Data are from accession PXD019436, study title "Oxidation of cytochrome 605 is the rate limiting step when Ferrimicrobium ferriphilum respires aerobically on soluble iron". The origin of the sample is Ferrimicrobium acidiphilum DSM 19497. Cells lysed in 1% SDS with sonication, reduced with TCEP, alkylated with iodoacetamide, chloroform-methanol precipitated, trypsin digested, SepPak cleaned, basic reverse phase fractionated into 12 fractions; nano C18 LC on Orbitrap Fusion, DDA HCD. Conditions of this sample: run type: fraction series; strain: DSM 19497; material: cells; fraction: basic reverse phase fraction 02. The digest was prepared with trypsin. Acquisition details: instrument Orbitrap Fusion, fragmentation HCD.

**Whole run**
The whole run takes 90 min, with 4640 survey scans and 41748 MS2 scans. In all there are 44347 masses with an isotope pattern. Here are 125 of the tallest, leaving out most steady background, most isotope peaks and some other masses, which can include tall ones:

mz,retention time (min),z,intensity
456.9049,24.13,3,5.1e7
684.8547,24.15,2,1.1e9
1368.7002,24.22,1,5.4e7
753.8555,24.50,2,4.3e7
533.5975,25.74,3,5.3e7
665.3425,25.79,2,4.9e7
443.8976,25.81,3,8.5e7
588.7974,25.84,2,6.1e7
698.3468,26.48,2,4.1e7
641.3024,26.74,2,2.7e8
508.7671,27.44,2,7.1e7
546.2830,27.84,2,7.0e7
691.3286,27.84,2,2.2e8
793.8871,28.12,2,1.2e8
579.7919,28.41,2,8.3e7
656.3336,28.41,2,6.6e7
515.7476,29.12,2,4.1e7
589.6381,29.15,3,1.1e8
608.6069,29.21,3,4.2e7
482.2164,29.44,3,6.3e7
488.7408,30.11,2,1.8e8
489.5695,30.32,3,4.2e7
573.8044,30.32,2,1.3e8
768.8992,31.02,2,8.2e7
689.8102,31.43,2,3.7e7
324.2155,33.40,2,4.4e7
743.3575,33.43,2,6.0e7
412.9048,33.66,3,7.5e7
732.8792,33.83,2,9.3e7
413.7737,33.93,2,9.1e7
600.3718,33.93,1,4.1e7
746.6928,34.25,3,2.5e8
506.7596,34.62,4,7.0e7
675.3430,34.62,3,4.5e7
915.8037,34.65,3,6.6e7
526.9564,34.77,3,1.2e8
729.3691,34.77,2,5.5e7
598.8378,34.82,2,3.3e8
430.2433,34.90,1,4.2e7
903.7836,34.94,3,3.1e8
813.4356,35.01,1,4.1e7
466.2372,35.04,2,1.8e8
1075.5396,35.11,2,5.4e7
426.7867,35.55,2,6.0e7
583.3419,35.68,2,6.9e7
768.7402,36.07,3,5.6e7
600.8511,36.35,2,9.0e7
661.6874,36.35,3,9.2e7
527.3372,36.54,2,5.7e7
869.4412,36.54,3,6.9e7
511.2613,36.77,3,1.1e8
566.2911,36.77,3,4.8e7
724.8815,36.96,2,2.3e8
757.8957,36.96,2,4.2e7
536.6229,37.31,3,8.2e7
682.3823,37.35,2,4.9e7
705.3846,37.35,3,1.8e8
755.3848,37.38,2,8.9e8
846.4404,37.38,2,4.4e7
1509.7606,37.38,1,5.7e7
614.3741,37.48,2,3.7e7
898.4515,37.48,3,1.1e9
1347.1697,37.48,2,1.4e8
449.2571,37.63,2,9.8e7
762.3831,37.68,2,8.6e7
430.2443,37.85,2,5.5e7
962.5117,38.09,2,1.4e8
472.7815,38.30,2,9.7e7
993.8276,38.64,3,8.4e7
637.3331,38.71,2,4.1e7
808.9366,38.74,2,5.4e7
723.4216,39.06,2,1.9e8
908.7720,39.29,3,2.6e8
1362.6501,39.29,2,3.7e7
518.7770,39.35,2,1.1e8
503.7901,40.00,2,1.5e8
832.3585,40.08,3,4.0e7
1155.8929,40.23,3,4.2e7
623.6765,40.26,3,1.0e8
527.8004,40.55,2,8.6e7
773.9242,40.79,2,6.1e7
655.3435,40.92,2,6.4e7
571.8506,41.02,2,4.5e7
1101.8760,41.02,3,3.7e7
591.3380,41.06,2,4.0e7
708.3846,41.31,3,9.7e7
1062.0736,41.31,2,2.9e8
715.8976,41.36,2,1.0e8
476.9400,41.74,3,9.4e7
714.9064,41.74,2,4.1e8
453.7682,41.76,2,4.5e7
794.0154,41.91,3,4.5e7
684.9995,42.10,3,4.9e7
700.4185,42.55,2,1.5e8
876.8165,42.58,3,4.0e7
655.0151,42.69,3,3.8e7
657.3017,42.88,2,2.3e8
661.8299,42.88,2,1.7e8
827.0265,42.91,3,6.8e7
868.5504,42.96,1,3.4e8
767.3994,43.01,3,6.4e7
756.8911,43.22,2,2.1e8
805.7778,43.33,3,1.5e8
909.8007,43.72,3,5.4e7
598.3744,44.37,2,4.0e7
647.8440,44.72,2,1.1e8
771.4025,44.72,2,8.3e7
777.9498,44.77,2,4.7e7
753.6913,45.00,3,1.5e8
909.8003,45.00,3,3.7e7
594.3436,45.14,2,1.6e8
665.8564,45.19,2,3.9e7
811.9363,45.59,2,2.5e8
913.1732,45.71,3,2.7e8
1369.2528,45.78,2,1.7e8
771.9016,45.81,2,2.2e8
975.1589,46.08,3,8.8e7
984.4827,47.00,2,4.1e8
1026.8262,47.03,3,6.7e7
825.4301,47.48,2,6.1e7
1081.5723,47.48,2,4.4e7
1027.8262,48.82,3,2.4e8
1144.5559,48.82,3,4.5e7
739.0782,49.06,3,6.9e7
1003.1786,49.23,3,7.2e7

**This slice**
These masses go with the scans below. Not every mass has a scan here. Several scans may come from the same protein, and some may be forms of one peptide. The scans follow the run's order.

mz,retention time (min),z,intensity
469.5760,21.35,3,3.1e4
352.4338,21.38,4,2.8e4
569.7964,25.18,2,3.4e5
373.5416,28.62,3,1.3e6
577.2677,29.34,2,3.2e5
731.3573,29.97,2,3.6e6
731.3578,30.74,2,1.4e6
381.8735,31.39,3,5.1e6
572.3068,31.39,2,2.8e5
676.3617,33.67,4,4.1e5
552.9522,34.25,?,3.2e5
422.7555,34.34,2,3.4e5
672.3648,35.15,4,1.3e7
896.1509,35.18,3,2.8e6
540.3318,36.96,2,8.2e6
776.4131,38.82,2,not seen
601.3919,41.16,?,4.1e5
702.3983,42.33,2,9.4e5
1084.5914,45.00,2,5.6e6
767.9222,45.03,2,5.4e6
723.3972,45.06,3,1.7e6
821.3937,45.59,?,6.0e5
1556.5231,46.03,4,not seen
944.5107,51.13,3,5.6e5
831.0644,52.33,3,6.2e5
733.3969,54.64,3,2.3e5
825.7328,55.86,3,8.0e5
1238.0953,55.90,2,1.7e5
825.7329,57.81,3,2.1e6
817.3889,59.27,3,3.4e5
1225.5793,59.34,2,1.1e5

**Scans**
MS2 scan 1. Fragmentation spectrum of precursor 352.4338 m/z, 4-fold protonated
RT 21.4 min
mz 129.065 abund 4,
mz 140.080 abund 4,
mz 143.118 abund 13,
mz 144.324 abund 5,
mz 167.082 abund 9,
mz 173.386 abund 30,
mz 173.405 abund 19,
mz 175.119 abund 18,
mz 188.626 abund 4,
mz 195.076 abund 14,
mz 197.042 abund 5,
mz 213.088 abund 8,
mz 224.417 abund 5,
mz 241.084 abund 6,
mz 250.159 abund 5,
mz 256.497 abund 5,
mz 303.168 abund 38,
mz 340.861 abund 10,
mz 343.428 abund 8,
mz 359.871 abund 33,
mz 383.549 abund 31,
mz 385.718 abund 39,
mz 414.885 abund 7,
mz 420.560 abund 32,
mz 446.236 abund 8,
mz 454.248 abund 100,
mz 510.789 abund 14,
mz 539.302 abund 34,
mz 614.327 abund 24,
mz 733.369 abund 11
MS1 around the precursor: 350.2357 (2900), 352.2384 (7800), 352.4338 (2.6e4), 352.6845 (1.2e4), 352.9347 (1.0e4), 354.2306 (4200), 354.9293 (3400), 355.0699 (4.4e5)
Fragment assignments: 454.248 -> y7(2+); 385.718 -> y6(2+); 303.168 -> y7(3+); 539.302 -> y9(2+); 359.871 -> y9(3+); 383.549 -> y10(3+); 614.327 -> y5; 175.119 -> y1; 510.789 -> y8(2+); 340.861 -> y8(3+); 241.084 -> b2-H2O; 129.065 -> internal AG
Interpretation: EEAGLHRPQVDR
Confidence: firm

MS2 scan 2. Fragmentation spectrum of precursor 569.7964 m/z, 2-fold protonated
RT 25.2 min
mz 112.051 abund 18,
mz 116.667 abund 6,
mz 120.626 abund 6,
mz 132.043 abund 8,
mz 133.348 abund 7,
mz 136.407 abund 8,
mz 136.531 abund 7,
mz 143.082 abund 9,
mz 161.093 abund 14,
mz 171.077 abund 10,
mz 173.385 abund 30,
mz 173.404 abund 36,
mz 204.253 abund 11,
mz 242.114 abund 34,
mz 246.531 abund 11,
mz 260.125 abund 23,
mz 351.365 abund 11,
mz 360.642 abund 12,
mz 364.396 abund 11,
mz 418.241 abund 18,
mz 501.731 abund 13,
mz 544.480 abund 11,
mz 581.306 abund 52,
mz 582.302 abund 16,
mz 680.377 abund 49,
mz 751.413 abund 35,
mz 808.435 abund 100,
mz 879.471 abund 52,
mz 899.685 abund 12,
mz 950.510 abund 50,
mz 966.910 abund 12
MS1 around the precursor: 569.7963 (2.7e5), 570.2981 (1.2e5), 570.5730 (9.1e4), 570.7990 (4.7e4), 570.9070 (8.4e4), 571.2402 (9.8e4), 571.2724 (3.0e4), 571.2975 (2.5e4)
Fragment assignments: 808.435 -> y8; 879.471 -> y9; 581.306 -> y5; 950.510 -> y10; 680.377 -> y6; 751.413 -> y7; 242.114 -> b3-H2O; 260.125 -> b3; 418.241 -> y4; 161.093 -> a2; 171.077 -> b2-H2O; 143.082 -> internal AA
Interpretation: STAAGAVYGVSR
Confidence: firm

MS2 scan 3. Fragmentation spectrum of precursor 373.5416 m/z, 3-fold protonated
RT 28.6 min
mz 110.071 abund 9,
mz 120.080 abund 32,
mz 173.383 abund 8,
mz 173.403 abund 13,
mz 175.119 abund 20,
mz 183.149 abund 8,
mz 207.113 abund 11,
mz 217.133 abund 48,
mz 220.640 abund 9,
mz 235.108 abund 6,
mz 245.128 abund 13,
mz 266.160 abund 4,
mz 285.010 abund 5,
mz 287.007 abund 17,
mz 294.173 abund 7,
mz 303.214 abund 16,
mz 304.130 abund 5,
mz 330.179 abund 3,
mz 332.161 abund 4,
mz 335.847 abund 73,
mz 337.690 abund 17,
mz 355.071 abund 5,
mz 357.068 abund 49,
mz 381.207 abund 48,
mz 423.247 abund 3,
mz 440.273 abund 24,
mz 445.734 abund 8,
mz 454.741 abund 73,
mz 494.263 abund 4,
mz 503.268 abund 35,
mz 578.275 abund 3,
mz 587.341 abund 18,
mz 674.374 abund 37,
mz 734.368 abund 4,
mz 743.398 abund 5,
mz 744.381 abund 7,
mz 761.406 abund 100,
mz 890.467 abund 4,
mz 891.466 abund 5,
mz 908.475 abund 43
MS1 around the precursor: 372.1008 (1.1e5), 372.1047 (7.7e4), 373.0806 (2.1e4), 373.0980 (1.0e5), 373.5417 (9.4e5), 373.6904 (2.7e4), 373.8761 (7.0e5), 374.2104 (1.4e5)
Fragment assignments: 761.406 -> y6; 335.847 -> y8(3+); 454.741 -> y7(2+); 217.133 -> internal PF-CO; 381.207 -> y6(2+); 908.475 -> y7; 674.374 -> y5; 503.268 -> y8(2+); 120.080 -> immonium F; 440.273 -> y3; 175.119 -> y1; 587.341 -> y4; 337.690 -> y5(2+); 303.214 -> y2; 245.128 -> internal PF; 207.113 -> internal FS-CO; 220.640 -> y3(2+); 110.071 -> immonium H; 445.734 -> y7-H2O(2+); 183.149 -> a2; 744.381 -> y6-NH3; 294.173 -> y4(2+); 235.108 -> internal FS; 743.398 -> y6-H2O; 494.263 -> y8-H2O(2+); 266.160 -> internal HK; 332.161 -> internal PFS; 890.467 -> y7-H2O; 423.247 -> y3-NH3
Interpretation: LPFSSFHKR
Confidence: firm

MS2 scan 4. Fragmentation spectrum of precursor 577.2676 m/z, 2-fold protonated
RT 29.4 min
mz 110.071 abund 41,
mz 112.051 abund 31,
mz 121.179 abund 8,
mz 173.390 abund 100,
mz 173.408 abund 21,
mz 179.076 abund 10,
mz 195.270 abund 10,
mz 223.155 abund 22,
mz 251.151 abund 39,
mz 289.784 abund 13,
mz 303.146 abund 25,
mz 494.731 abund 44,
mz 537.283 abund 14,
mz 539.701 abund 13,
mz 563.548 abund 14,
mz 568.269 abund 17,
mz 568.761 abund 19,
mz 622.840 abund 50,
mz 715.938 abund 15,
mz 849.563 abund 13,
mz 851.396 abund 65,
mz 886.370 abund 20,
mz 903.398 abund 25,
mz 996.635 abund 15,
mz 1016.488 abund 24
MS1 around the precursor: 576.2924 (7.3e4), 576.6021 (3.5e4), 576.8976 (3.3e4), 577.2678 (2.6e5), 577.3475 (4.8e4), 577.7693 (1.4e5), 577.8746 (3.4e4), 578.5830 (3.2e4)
Fragment assignments: 851.396 -> b7; 494.731 -> b8(2+); 110.071 -> immonium H; 251.151 -> b2; 903.398 -> y7; 303.146 -> y2; 1016.488 -> y8; 223.155 -> a2; 886.370 -> y7-NH3; 568.761 -> parent-NH3(2+); 568.269 -> parent-H2O(2+)
Interpretation: HLQDEVEHF
Confidence: firm

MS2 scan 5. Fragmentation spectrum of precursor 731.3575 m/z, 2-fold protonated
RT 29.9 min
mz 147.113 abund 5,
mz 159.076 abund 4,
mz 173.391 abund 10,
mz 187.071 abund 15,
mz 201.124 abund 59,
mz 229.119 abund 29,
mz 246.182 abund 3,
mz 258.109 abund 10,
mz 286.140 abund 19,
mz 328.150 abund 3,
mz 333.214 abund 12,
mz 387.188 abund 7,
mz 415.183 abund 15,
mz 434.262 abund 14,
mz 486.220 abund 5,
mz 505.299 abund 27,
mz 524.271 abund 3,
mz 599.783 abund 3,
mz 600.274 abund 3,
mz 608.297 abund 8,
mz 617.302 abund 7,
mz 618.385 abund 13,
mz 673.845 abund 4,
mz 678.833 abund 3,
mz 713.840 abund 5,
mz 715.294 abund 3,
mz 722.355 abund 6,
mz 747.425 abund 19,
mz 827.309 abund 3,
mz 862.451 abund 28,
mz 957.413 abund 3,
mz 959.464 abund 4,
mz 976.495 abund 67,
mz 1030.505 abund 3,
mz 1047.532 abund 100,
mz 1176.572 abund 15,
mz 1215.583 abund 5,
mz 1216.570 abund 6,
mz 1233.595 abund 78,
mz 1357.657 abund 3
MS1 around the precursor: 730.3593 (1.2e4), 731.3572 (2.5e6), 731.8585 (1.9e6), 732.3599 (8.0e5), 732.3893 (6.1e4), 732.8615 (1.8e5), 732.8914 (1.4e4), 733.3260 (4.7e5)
Fragment assignments: 1047.532 -> y10; 1233.595 -> y12; 976.495 -> y9; 201.124 -> a2; 229.119 -> b2; 862.451 -> y8; 505.299 -> y5; 286.140 -> b3; 747.425 -> y7; 187.071 -> internal GQ[Deamidated]; 1176.572 -> y11; 415.183 -> b4; 434.262 -> y4; 618.385 -> y6; 333.214 -> y3; 258.109 -> internal GQ[Deamidated]A; 608.297 -> y12-H2O(2+); 387.188 -> a4; 617.302 -> y12(2+); 1216.570 -> y12-NH3; 722.355 -> parent-H2O(2+); 486.220 -> b5; 1215.583 -> y12-H2O; 147.113 -> y1; 673.845 -> y13(2+); 159.076 -> internal GQ[Deamidated]-CO; 959.464 -> y9-NH3; 957.413 -> b9; 827.309 -> b8-NH3; 1030.505 -> y10-NH3; 246.182 -> y2; 715.294 -> b7; 524.271 -> y10(2+)
Interpretation: DLGQ[Deamidated]ANDEIATSVK
Confidence: firm

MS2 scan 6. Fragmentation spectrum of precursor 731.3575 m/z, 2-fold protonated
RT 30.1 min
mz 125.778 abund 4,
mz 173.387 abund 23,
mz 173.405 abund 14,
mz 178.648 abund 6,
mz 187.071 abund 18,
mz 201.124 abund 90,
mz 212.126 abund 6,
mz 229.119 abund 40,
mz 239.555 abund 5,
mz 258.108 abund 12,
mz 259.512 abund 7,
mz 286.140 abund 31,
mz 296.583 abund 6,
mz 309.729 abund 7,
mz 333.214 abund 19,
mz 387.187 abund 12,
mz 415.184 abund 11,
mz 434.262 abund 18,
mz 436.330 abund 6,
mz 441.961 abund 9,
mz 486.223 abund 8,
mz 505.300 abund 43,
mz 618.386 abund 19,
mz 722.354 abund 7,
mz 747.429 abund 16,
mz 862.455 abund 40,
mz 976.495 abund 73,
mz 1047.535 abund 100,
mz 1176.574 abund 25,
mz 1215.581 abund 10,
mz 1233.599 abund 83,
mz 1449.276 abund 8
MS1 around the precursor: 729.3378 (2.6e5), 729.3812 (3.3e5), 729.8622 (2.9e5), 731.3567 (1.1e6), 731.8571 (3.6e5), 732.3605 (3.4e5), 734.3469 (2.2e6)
Same precursor as scan 5 and at about the same time. Shared peaks include that scan's y5, y6, y7, y8, y9, y10, y11 and y12.
Fragment assignments: 1047.535 -> y10; 201.124 -> a2; 1233.599 -> y12; 976.495 -> y9; 505.300 -> y5; 862.455 -> y8; 229.119 -> b2; 286.140 -> b3; 1176.574 -> y11; 333.214 -> y3; 618.386 -> y6; 187.071 -> internal GQ[Deamidated]; 434.262 -> y4; 747.429 -> y7; 258.108 -> internal GQ[Deamidated]A; 387.187 -> a4; 415.184 -> b4; 1215.581 -> y12-H2O; 486.223 -> b5; 722.354 -> parent-H2O(2+)
Interpretation: DLGQ[Deamidated]ANDEIATSVK
Confidence: firm

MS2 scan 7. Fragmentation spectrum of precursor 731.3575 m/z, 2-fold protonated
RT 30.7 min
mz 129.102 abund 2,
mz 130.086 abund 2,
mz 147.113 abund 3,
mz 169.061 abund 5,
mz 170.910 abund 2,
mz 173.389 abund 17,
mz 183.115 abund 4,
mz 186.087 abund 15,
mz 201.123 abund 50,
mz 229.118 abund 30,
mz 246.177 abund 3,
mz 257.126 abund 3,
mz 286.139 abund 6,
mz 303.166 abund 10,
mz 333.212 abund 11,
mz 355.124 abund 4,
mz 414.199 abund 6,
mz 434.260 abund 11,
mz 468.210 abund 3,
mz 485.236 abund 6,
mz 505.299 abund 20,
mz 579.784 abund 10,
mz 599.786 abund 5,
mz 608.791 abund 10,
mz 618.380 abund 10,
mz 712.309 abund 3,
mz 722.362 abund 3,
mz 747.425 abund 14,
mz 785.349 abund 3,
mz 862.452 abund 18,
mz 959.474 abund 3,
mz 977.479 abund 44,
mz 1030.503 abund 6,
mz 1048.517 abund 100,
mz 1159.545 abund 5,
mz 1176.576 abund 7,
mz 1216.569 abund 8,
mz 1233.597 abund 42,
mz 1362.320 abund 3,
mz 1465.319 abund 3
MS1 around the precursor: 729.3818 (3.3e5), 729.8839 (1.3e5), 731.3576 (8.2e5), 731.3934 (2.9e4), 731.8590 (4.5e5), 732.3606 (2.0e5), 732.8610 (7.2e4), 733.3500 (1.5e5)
Same precursor as scan 5. A modification may sit on another residue here, which would move the fragments between the two sites. Recurring here: that scan's y3, y4, y5, y6, y7, y8, y11 and y12.
Fragment assignments: 1048.517 -> y10; 201.123 -> a2; 977.479 -> y9; 1233.597 -> y12; 229.118 -> b2; 505.299 -> y5; 862.452 -> y8; 186.087 -> internal GQ; 747.425 -> y7; 434.260 -> y4; 333.212 -> y3; 608.791 -> y12-NH3(2+); 579.784 -> y11-H2O(2+); 618.380 -> y6; 1216.569 -> y12-NH3; 1176.576 -> y11; 286.139 -> b3; 1030.503 -> y10-H2O; 414.199 -> b4; 485.236 -> b5; 1159.545 -> y11-NH3; 468.210 -> b5-NH3; 147.113 -> y1; 959.474 -> y9-H2O; 257.126 -> internal GQA; 130.086 -> y1-NH3; 129.102 -> y1-H2O
Interpretation: DLGQAN[Deamidated]DEIATSVK
Confidence: firm

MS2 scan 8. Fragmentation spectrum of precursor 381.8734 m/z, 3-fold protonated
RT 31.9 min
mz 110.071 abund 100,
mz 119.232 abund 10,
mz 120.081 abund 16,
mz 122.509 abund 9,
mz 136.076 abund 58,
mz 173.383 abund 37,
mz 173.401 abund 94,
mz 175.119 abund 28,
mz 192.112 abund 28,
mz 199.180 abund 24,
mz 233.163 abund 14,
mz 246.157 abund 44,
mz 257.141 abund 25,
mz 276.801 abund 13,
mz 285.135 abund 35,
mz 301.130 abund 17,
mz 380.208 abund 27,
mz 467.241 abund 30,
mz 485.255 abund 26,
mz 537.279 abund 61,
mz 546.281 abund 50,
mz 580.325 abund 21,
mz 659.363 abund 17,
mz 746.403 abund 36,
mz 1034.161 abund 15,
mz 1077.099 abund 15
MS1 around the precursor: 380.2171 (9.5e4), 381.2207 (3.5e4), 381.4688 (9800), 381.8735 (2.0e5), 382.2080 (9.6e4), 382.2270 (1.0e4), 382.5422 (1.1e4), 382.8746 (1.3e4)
Fragment assignments: 110.071 -> immonium H; 136.076 -> immonium Y; 546.281 -> y4; 246.157 -> y2; 746.403 -> y6; 285.135 -> b2; 467.241 -> b4-H2O; 175.119 -> y1; 192.112 -> y3(2+); 380.208 -> b3-H2O; 485.255 -> b4; 257.141 -> a2; 580.325 -> b5-H2O; 301.130 -> internal YH; 659.363 -> y5; 120.081 -> immonium F
Interpretation: HFLSLYHAR
Confidence: firm

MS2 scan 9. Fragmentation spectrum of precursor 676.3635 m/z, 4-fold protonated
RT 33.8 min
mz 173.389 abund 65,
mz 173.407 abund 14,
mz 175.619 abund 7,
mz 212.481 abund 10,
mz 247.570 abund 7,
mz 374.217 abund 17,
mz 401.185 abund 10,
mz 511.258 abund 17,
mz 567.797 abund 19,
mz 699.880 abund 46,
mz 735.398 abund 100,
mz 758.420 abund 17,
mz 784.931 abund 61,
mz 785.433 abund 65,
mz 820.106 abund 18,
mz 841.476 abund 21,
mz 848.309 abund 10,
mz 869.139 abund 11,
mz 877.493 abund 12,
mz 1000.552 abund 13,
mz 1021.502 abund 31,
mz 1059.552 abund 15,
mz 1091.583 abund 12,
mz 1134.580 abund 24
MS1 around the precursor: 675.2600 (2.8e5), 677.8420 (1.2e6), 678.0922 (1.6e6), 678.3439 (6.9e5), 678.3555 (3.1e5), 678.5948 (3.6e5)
Fragment assignments: 735.398 -> y15(2+); 785.433 -> y16(2+) isotope; 784.931 -> y16(2+); 699.880 -> y14(2+); 1021.502 -> b9; 841.476 -> y17(2+); 567.797 -> b10(2+); 511.258 -> b9(2+); 758.420 -> y8; 374.217 -> y4; 1000.552 -> y10
Interpretation: VFM[Oxidation]KPETTALVANNAVNKGDVLGAAR
Confidence: good

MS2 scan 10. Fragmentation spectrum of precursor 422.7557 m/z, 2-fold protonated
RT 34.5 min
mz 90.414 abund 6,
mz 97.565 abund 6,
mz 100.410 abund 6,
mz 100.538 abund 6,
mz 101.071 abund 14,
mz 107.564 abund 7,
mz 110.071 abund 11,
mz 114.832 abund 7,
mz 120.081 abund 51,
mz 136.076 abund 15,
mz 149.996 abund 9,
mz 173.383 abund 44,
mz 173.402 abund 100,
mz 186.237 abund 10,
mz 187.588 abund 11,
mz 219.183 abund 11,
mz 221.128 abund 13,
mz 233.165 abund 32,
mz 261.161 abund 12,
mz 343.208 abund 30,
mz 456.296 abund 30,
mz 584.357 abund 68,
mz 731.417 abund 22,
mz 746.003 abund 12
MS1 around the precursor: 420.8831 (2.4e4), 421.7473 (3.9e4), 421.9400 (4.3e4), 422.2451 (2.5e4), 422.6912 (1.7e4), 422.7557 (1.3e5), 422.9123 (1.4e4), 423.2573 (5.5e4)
Fragment assignments: 584.357 -> y5; 120.081 -> immonium F; 233.165 -> a2; 456.296 -> y4; 343.208 -> y3; 731.417 -> y6; 101.071 -> immonium Q; 261.161 -> b2
Interpretation: LFQLPAR
Confidence: firm

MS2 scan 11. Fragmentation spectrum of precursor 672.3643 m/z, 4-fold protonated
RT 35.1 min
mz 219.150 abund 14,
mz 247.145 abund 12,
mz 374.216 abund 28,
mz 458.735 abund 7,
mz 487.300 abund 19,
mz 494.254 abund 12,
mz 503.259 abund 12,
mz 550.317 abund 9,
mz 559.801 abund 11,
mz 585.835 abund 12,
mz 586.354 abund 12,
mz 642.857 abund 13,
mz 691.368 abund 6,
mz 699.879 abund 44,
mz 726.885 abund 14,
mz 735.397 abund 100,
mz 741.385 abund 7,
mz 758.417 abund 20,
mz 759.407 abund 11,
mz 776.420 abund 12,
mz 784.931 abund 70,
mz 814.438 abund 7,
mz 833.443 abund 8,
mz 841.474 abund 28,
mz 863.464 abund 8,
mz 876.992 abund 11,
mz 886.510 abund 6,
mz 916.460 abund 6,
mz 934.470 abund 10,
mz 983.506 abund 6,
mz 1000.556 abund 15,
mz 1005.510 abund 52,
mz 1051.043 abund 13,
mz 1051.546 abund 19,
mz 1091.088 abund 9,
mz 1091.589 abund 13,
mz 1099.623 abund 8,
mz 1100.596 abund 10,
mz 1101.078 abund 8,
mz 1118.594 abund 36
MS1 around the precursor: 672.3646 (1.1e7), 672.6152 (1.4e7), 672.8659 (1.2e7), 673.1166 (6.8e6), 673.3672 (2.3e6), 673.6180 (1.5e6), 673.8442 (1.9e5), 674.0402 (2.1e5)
Compared with scan 9, this peptide measures about 16.00 Da lighter. The peaks in common include scan 9's y4, y8, y10, y14(2+), y15(2+), y16(2+) and y17(2+). Moved by the same mass, divided by the ion's charge: that scan's b9 to 1005.510, b9(2+) to 503.259, b10(2+) to 559.801.
Fragment assignments: 735.397 -> y15(2+); 784.931 -> y16(2+); 1005.510 -> b9; 699.879 -> y14(2+); 1118.594 -> b10; 374.216 -> y4; 841.474 -> y17(2+); 758.417 -> y8; 1051.546 -> b20(2+) isotope; 487.300 -> y5; 1000.556 -> y10; 726.885 -> y15-NH3(2+); 219.150 -> a2; 1091.589 -> y22(2+) isotope; 642.857 -> y13(2+); 1051.043 -> b20(2+); 503.259 -> b9(2+); 585.835 -> y12(2+); 494.254 -> b9-H2O(2+); 247.145 -> b2; 776.420 -> y16-NH3(2+); 876.992 -> y18(2+); 559.801 -> b10(2+); 934.470 -> b8; 550.317 -> y11(2+); 1091.088 -> y22(2+); 1099.623 -> y11; 814.438 -> b24(3+); 458.735 -> b8-H2O(2+); 741.385 -> y8-NH3; 691.368 -> y14-NH3(2+); 916.460 -> b8-H2O; 886.510 -> y9
Interpretation: VFMKPETTALVANNAVNKGDVLGAAR
Confidence: firm

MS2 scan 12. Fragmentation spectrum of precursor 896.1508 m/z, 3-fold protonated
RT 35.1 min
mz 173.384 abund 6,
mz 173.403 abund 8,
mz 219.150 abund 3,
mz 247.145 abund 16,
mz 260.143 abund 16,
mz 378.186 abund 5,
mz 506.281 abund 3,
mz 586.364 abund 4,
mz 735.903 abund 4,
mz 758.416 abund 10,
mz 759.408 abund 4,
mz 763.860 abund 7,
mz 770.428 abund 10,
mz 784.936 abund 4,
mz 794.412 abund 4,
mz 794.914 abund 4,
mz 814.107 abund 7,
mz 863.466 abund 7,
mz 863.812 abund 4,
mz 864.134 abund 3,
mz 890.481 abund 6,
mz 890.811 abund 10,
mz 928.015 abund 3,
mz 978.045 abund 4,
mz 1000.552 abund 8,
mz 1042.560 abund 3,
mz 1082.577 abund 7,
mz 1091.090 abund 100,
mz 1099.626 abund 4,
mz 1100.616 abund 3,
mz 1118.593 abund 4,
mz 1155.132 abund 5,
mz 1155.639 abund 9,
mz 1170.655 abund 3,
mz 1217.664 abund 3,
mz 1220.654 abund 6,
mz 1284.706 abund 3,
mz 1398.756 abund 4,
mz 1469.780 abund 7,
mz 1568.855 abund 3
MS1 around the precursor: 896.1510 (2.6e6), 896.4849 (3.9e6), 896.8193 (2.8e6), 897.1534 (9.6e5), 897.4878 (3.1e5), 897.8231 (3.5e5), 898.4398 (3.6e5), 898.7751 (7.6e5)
Same neutral mass as scan 11, at another charge and at about the same time. Recurring here: that scan's b2, b10, y8, y10, y11, y16(2+) and y22(2+).
Fragment assignments: 1091.090 -> y22(2+); 260.143 -> internal MK; 247.145 -> b2; 890.811 -> parent-NH3(3+) isotope; 770.428 -> y23(3+); 758.416 -> y8; 1155.639 -> y23(2+) isotope; 1000.552 -> y10; 814.107 -> y24(3+); 1469.780 -> y15; 890.481 -> parent-NH3(3+); 1220.654 -> y24(2+); 1155.132 -> y23(2+); 378.186 -> b3; 794.914 -> b15(2+) isotope; 586.364 -> y6; 794.412 -> b15(2+); 1099.626 -> y11; 784.936 -> y16(2+); 978.045 -> y20(2+); 1118.593 -> b10; 1398.756 -> y14; 1042.560 -> y21(2+); 219.150 -> a2; 1217.664 -> b11; 506.281 -> b4; 1170.655 -> y12; 1284.706 -> y13; 1568.855 -> y16
Interpretation: VFMKPETTALVANNAVNKGDVLGAAR
Confidence: firm

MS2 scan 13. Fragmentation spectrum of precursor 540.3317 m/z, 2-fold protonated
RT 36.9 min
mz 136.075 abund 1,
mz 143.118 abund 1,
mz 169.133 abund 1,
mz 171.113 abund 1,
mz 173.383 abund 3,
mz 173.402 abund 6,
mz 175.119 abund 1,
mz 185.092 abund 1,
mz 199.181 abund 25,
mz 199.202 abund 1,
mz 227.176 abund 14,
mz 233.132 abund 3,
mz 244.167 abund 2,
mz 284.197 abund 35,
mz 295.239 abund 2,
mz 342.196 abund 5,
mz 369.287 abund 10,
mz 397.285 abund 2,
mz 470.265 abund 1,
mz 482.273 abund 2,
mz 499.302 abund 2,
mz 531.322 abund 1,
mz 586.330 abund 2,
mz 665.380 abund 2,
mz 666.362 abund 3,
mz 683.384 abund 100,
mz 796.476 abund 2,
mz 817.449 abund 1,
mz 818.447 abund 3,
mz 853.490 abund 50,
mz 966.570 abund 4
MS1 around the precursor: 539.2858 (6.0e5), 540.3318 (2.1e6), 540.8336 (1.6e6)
Fragment assignments: 683.384 -> y6; 853.490 -> y8; 284.197 -> b3; 199.181 -> a2; 227.176 -> b2; 369.287 -> a4; 342.196 -> y6(2+); 966.570 -> y9; 666.362 -> y6-NH3; 586.330 -> y5; 499.302 -> y4; 482.273 -> y4-NH3; 796.476 -> y7; 397.285 -> b4; 665.380 -> y6-H2O; 143.118 -> internal IG-CO; 175.119 -> y1; 171.113 -> internal IG; 185.092 -> internal PS; 531.322 -> parent-H2O(2+)
Interpretation: IIGLPSPNLR
Confidence: firm

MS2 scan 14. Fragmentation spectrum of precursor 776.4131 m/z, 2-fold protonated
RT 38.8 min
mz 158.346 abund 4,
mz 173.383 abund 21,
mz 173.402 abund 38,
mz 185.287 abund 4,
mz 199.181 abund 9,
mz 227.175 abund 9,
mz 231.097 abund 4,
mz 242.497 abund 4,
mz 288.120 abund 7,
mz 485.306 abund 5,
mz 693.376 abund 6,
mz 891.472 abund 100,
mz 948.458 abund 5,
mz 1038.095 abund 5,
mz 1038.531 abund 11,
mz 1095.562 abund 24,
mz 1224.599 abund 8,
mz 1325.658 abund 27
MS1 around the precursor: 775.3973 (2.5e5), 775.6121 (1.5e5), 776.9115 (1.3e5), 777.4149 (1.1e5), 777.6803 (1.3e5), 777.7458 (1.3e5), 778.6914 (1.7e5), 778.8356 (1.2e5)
Fragment assignments: 891.472 -> y9; 1325.658 -> y13; 1095.562 -> y11; 1038.531 -> y10; 199.181 -> a2; 227.175 -> b2; 1224.599 -> y12; 288.120 -> internal TEG; 693.376 -> y7; 231.097 -> internal TE
Interpretation: ILTEGFPTYGGLAGR
Confidence: good

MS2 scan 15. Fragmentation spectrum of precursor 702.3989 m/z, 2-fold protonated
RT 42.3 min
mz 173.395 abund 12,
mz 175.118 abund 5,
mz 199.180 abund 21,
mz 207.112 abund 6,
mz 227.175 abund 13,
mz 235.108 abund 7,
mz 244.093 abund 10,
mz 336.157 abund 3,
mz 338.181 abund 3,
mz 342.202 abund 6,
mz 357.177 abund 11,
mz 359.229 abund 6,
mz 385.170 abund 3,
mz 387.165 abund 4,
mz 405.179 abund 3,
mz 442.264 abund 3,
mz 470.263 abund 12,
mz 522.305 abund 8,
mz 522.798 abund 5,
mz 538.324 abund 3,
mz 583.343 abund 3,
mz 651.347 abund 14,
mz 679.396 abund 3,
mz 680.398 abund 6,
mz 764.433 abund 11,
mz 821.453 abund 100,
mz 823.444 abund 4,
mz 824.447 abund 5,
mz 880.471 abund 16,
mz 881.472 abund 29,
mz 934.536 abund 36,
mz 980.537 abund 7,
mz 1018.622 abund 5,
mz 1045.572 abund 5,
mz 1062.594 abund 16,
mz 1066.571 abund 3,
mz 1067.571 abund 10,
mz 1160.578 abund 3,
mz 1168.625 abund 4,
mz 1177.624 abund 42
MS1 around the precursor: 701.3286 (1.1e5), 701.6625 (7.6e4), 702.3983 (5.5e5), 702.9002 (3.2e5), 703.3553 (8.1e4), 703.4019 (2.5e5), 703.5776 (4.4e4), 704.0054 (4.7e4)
Fragment assignments: 821.453 -> y7; 1177.624 -> y10; 934.536 -> y8; 199.180 -> a2; 1062.594 -> y9; 651.347 -> y5; 227.175 -> b2; 470.263 -> b4; 357.177 -> internal LDQ; 764.433 -> y6; 244.093 -> internal DQ; 522.305 -> y4; 342.202 -> b3; 1045.572 -> y9-NH3; 522.798 -> y9-H2O(2+); 175.118 -> y1; 442.264 -> a4; 583.343 -> b5; 338.181 -> y2
Interpretation: LLDQIGIEAIYR
Confidence: firm
Likely interfering peptide: SFTSVGGSPFFIR, 2+, precursor 701.36. Ions: 235.108 -> b2; 336.157 -> b3; 679.396 -> y5; 823.444 -> y7; 880.471 -> y8; 1066.571 -> y10

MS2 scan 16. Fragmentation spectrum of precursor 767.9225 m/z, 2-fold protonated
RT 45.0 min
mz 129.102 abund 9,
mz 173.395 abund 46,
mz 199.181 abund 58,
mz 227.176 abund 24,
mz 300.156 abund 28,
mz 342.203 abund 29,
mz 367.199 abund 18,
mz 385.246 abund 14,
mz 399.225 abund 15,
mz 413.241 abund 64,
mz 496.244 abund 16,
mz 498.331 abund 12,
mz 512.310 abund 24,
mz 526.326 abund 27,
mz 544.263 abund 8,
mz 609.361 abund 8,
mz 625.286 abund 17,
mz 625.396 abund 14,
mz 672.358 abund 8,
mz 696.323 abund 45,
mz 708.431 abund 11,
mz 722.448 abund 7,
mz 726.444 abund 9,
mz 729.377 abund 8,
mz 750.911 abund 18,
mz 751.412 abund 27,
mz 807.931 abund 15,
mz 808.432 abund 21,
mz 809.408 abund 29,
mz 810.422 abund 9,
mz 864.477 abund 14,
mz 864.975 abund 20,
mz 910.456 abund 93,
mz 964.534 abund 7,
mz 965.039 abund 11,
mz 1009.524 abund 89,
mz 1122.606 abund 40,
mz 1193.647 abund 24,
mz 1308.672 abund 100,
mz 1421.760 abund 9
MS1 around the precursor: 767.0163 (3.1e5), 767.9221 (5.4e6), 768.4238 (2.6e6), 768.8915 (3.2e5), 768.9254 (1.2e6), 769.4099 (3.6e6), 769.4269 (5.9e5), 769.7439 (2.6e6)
Fragment assignments: 1308.672 -> y12; 910.456 -> y8; 1009.524 -> y9; 413.241 -> b4; 199.181 -> a2; 696.323 -> y6; 1122.606 -> y10; 342.203 -> b3; 809.408 -> y7; 300.156 -> internal IDA; 526.326 -> b5; 1193.647 -> y11; 227.176 -> b2; 367.199 -> y3; 625.286 -> y5; 496.244 -> y4; 399.225 -> internal DALV; 385.246 -> a4; 625.396 -> b6; 498.331 -> a5; 708.431 -> b7-H2O; 726.444 -> b7; 1421.760 -> y13
Interpretation: IIDALVTLAQ[Deamidated]EKGY
Confidence: firm

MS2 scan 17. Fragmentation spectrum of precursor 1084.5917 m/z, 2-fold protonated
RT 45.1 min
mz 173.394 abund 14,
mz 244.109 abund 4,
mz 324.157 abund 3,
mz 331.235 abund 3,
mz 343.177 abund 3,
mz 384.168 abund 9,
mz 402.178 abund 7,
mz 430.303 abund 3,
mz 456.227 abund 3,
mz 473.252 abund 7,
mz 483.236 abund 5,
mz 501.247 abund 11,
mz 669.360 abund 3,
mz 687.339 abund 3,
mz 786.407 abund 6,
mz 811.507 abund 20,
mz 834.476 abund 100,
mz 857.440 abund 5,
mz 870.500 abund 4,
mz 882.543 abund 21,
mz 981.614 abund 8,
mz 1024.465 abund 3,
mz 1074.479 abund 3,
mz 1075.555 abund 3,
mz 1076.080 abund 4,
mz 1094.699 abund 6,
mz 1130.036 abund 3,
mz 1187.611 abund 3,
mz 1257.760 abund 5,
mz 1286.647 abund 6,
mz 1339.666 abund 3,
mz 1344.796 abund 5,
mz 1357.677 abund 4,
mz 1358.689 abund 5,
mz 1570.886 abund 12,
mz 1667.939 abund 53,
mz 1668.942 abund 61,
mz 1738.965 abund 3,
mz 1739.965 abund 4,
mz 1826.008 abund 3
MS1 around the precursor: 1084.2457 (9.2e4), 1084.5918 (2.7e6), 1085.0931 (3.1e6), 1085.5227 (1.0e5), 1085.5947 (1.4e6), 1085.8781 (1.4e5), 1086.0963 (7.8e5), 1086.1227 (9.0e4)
Fragment assignments: 834.476 -> y16(2+); 1668.942 -> y16 isotope; 1667.939 -> y16; 882.543 -> y9; 811.507 -> y8; 1570.886 -> y15; 501.247 -> b5; 981.614 -> y10; 473.252 -> a5; 1094.699 -> y11; 1286.647 -> b12; 1257.760 -> y12; 1344.796 -> y13; 483.236 -> b5-H2O; 1358.689 -> b13 isotope; 1739.965 -> y17 isotope; 1076.080 -> parent-NH3(2+); 1357.677 -> b13; 244.109 -> b2; 687.339 -> internal PPESYL; 430.303 -> y4; 331.235 -> y3; 324.157 -> internal PPE; 1339.666 -> b13-H2O; 1738.965 -> y17; 1826.008 -> y18; 343.177 -> b3
Interpretation: WGVSAPPESYLVAPNGIVLAK
Confidence: firm

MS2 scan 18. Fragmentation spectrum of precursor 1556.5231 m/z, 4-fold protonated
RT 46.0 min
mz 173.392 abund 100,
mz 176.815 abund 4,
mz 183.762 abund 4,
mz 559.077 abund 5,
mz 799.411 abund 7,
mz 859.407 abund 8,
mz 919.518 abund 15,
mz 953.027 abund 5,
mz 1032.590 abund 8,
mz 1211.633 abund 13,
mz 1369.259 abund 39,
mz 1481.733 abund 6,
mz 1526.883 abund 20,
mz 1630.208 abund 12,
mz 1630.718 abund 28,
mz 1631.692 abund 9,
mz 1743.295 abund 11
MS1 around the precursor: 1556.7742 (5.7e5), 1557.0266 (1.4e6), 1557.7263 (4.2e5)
Fragment assignments: no ion series assigned
Interpretation: unidentified

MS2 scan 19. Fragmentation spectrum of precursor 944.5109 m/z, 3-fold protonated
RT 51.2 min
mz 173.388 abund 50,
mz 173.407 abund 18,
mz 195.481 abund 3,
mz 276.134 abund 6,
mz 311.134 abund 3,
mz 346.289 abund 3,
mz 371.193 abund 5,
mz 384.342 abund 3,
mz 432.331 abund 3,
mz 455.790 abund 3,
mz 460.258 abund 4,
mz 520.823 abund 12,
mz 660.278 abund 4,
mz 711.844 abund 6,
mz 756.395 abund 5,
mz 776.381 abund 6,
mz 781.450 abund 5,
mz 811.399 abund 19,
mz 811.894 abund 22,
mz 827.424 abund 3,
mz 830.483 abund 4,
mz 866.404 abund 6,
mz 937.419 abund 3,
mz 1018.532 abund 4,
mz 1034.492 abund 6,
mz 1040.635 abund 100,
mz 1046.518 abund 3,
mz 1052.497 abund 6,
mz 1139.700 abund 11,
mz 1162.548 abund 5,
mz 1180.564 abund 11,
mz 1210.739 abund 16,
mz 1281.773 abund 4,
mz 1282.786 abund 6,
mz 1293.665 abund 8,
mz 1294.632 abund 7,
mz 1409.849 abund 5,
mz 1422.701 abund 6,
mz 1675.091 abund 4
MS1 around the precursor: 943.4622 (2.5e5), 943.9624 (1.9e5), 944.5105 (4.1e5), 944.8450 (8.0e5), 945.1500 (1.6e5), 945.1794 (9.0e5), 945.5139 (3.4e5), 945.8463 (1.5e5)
Fragment assignments: 1040.635 -> y9; 1210.739 -> y11; 520.823 -> y9(2+); 1139.700 -> y10; 1180.564 -> b10; 1293.665 -> b11; 1422.701 -> b12; 866.404 -> b7; 276.134 -> b2; 1052.497 -> b9; 1034.492 -> b9-H2O; 1282.786 -> y12 isotope; 1409.849 -> y13; 1162.548 -> b10-H2O; 371.193 -> internal QIE; 1281.773 -> y12; 460.258 -> b4; 830.483 -> y7
Interpretation: FQALDQYSVQIEQAAVPLLQTEVLK
Confidence: firm

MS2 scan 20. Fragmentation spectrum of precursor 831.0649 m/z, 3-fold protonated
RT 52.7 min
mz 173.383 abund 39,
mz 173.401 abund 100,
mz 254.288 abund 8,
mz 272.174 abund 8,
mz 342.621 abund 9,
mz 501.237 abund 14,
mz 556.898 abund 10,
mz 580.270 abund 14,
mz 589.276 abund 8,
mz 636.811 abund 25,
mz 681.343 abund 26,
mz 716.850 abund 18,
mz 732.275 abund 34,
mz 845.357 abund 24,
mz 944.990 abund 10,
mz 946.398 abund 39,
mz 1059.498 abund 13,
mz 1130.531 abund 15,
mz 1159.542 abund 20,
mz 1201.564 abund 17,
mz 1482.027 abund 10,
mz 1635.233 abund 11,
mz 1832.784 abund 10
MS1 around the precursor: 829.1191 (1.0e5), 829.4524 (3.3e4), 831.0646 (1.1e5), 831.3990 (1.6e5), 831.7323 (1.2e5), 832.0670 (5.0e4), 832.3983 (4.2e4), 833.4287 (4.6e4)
Fragment assignments: 946.398 -> y7; 732.275 -> y5; 845.357 -> y6; 1159.542 -> b12-H2O; 1201.564 -> y10; 1130.531 -> y9; 1059.498 -> y8
Interpretation: TGVEM[Oxidation]EALTAASIAALTIYDM[Oxidation]C[Carbamidomethyl]K
Confidence: good

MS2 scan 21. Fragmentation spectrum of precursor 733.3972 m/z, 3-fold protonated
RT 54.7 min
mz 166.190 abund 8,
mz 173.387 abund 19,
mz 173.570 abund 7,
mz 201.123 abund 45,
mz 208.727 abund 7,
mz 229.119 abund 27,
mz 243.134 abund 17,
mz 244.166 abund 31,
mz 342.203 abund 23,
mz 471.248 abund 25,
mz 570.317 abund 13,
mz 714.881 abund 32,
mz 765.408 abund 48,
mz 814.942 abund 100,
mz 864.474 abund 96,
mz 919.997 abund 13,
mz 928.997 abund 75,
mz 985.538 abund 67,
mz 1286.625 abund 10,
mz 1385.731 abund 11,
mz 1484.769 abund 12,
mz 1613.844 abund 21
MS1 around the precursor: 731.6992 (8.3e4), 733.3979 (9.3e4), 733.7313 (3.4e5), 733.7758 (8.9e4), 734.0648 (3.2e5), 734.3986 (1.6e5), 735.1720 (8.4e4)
Fragment assignments: 814.942 -> y15(2+); 864.474 -> y16(2+); 928.997 -> y17(2+); 985.538 -> y18(2+); 765.408 -> y14(2+); 201.123 -> a2; 714.881 -> y13(2+); 244.166 -> y2; 229.119 -> b2; 471.248 -> b4; 342.203 -> b3; 243.134 -> internal LE; 919.997 -> y17-H2O(2+); 570.317 -> b5
Interpretation: DILEVVTGAGERLDEIMLPK
Confidence: good

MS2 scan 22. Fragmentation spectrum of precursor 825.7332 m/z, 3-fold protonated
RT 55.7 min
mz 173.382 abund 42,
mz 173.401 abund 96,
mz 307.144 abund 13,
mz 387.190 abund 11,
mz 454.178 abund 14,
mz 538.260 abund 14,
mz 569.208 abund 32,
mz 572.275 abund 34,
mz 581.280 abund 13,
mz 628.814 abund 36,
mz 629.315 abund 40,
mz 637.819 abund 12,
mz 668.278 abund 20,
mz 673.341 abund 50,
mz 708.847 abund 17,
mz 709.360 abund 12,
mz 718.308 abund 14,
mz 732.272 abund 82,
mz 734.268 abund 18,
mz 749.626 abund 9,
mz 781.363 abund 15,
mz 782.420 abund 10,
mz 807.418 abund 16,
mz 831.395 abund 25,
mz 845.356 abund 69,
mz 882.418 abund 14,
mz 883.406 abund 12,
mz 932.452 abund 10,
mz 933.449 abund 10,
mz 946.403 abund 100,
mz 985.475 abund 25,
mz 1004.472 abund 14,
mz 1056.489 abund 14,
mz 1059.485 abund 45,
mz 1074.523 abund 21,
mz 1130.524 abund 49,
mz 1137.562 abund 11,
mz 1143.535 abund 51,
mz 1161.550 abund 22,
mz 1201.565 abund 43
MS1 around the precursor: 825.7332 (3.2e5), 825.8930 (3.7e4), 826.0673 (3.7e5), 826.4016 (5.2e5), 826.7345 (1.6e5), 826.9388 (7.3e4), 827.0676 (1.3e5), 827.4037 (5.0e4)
Against scan 20, this peptide measures about 16.00 Da lighter. Recurring here: that scan's y5, y6, y7, y8, y9 and y10.
Fragment assignments: 946.403 -> y7; 732.272 -> y5; 845.356 -> y6; 1143.535 -> b12-H2O; 1130.524 -> y9; 1059.485 -> y8; 1201.565 -> y10; 569.208 -> y4; 985.475 -> b10-H2O; 831.395 -> b8; 1161.550 -> b12; 1074.523 -> b11; 668.278 -> y5-CH4SO; 718.308 -> b7; 454.178 -> y3; 307.144 -> y2; 387.190 -> b4; 1137.562 -> y10-CH4SO; 933.449 -> b9 isotope; 932.452 -> b9
Interpretation: TGVEMEALTAASIAALTIYDM[Oxidation]C[Carbamidomethyl]K
Confidence: firm

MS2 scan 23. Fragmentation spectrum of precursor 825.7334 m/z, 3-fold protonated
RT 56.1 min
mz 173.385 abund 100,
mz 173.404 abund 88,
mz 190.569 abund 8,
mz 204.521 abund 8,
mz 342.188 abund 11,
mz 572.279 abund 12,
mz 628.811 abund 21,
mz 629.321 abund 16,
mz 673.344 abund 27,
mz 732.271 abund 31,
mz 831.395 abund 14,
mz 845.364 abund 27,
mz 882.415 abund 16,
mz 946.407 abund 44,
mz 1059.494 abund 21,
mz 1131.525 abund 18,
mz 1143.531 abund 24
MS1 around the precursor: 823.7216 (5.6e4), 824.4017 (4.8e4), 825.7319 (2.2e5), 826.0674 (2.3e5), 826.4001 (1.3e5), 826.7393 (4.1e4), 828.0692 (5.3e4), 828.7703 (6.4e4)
Same precursor as scan 22 and at about the same time. Shared peaks include that scan's b8, y5, y6, y7 and y8.
Fragment assignments: 946.407 -> y7; 732.271 -> y5; 845.364 -> y6; 1143.531 -> b12-H2O; 1059.494 -> y8; 831.395 -> b8
Interpretation: TGVEMEALTAASIAALTIYDM[Oxidation]C[Carbamidomethyl]K
Confidence: tentative

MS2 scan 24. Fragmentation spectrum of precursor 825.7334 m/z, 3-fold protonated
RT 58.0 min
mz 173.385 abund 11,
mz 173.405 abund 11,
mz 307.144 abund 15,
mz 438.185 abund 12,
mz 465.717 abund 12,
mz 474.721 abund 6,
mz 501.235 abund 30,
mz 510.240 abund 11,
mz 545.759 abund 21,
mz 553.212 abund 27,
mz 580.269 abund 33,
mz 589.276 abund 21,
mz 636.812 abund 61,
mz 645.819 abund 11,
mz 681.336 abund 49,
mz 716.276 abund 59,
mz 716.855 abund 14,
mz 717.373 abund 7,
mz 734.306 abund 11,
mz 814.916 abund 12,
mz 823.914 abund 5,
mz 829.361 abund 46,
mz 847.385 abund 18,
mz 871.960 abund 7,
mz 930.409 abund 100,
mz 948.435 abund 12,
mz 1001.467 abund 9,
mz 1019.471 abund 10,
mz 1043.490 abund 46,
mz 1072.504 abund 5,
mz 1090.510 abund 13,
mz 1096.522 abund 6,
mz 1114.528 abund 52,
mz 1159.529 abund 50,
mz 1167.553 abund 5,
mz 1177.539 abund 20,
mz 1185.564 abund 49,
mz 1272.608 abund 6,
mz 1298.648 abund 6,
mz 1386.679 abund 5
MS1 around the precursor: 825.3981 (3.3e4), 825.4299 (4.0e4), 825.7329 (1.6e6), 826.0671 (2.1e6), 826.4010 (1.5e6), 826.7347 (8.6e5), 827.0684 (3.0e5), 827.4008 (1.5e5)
Relative to scan 20, this peptide measures about 15.99 Da lighter. Shifted by that mass: that scan's y5 to 716.276, y6 to 829.361, y7 to 930.409, y8 to 1043.490, y9 to 1114.528.
Fragment assignments: 930.409 -> y7; 716.276 -> y5; 1114.528 -> y9; 1159.529 -> b12-H2O; 1185.564 -> y10; 829.361 -> y6; 1043.490 -> y8; 553.212 -> y4; 1177.539 -> b12; 847.385 -> b8; 307.144 -> y2; 1090.510 -> b11; 438.185 -> y3; 948.435 -> b9; 814.916 -> y15(2+); 734.306 -> b7; 1019.471 -> b10; 1001.467 -> b10-H2O; 1096.522 -> y9-H2O; 1272.608 -> b13-H2O; 1298.648 -> y11; 1072.504 -> b11-H2O; 1167.553 -> y10-H2O
Interpretation: TGVEM[Oxidation]EALTAASIAALTIYDMC[Carbamidomethyl]K
Confidence: firm

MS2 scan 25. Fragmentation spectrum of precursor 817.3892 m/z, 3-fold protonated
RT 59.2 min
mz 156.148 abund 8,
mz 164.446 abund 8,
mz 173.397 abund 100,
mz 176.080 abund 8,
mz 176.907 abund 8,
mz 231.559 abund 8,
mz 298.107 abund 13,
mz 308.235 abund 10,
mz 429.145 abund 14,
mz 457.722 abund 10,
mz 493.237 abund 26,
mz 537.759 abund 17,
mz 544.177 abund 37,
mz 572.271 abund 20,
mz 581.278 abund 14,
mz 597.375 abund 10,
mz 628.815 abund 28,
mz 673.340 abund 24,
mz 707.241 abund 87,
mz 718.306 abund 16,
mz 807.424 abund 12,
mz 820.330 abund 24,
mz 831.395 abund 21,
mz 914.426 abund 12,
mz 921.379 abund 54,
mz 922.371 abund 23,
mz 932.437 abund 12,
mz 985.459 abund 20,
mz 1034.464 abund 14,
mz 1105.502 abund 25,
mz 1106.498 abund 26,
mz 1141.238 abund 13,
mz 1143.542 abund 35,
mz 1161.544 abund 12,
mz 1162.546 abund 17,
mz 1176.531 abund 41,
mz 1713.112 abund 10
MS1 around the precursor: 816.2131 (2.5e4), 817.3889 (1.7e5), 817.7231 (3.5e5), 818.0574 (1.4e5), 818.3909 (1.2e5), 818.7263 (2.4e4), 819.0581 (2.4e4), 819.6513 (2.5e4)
Relative to scan 22, this peptide measures about 25.03 Da lighter. Recurring here: that scan's b7, b8, b9 and b12. Shifted by that mass: scan 22's y3 to 429.145, y4 to 544.177, y5 to 707.241, y6 to 820.330, y7 to 921.379.
Fragment assignments: 707.241 -> y5; 921.379 -> y7; 1176.531 -> y10; 544.177 -> y4; 1143.542 -> b12-H2O; 1106.498 -> y9 isotope; 1105.502 -> y9; 820.330 -> y6; 831.395 -> b8; 985.459 -> b10-H2O; 718.306 -> b7; 429.145 -> y3; 1034.464 -> y8; 298.107 -> y2; 914.426 -> b9-H2O; 1161.544 -> b12; 932.437 -> b9
Interpretation: TGVEMEALTAASIAALTIYDMC[Trioxidation]K
Confidence: good

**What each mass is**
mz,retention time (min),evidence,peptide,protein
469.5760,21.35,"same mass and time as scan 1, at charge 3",EEAGLHRPQVDR,estB
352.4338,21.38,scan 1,EEAGLHRPQVDR,estB
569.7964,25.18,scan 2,STAAGAVYGVSR,ydjE
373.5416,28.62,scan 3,LPFSSFHKR,ydjE
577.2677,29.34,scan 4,HLQDEVEHF,ppa
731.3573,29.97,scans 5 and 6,DLGQ[Deamidated]ANDEIATSVK,ppa
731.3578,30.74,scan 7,DLGQAN[Deamidated]DEIATSVK,ppa
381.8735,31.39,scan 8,HFLSLYHAR,cycY
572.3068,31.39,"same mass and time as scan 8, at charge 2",HFLSLYHAR,cycY
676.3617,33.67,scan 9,VFM[Oxidation]KPETTALVANNAVNKGDVLGAAR,moaC
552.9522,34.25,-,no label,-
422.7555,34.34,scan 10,LFQLPAR,tpl
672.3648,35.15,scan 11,VFMKPETTALVANNAVNKGDVLGAAR,moaC
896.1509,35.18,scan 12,VFMKPETTALVANNAVNKGDVLGAAR,moaC
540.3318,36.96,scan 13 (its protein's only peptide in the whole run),IIGLPSPNLR,purM (rests on one peptide)
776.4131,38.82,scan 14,ILTEGFPTYGGLAGR,tpl
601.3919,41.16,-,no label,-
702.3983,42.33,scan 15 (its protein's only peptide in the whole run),LLDQIGIEAIYR,csd2 (rests on one peptide)
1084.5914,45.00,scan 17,WGVSAPPESYLVAPNGIVLAK,cycY
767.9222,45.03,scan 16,IIDALVTLAQ[Deamidated]EKGY,cycY
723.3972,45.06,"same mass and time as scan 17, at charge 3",WGVSAPPESYLVAPNGIVLAK,cycY
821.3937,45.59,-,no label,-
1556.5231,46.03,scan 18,no label,-
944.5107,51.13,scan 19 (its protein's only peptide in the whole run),FQALDQYSVQIEQAAVPLLQTEVLK,FMN-binding domain protein (A0A0D8FUT5) (rests on one peptide)
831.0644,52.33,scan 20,TGVEM[Oxidation]EALTAASIAALTIYDM[Oxidation]C[Carbamidomethyl]K,moaC
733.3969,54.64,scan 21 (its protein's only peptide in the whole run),DILEVVTGAGERLDEIMLPK,mcl1 (rests on one peptide)
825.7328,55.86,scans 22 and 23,TGVEMEALTAASIAALTIYDM[Oxidation]C[Carbamidomethyl]K,moaC
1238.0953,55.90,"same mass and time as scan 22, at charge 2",TGVEMEALTAASIAALTIYDM[Oxidation]C[Carbamidomethyl]K,moaC
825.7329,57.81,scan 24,TGVEM[Oxidation]EALTAASIAALTIYDMC[Carbamidomethyl]K,moaC
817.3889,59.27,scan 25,TGVEMEALTAASIAALTIYDMC[Trioxidation]K,moaC
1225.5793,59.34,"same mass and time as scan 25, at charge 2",TGVEMEALTAASIAALTIYDMC[Trioxidation]K,moaC

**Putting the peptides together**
- Scans 2 and 3: 2 peptides of Inner membrane metabolite transport protein YdjE (ydjE, A0A0D8FVL2). These scans cover residues 21-29 and 393-404 of its 458 residues.
- Scans 4, 5, 6 and 7: 2 peptides of Inorganic pyrophosphatase (ppa, A0A0D8FST2). These scans cover residues 115-123 and 143-156 of its 160 residues.
- Scans 8, 16 and 17: 3 peptides of Thiol:disulfide interchange protein CycY (cycY, A0A0D8FTV3). These scans cover residues 120-128, 143-163 and 172-185 of its 185 residues.
- Scans 9, 11, 12, 20, 22, 24 and 25: 2 peptides of Cyclic pyranopterin monophosphate synthase (moaC, A0A0D8FXC7). These scans cover residues 36-61 and 109-131 of its 161 residues. Scan 23 may belong here too.
- Scans 10 and 14: 2 peptides of Tyrosine phenol-lyase (tpl, A0A0D8FQH8). These scans cover residues 37-43 and 284-298 of its 459 residues.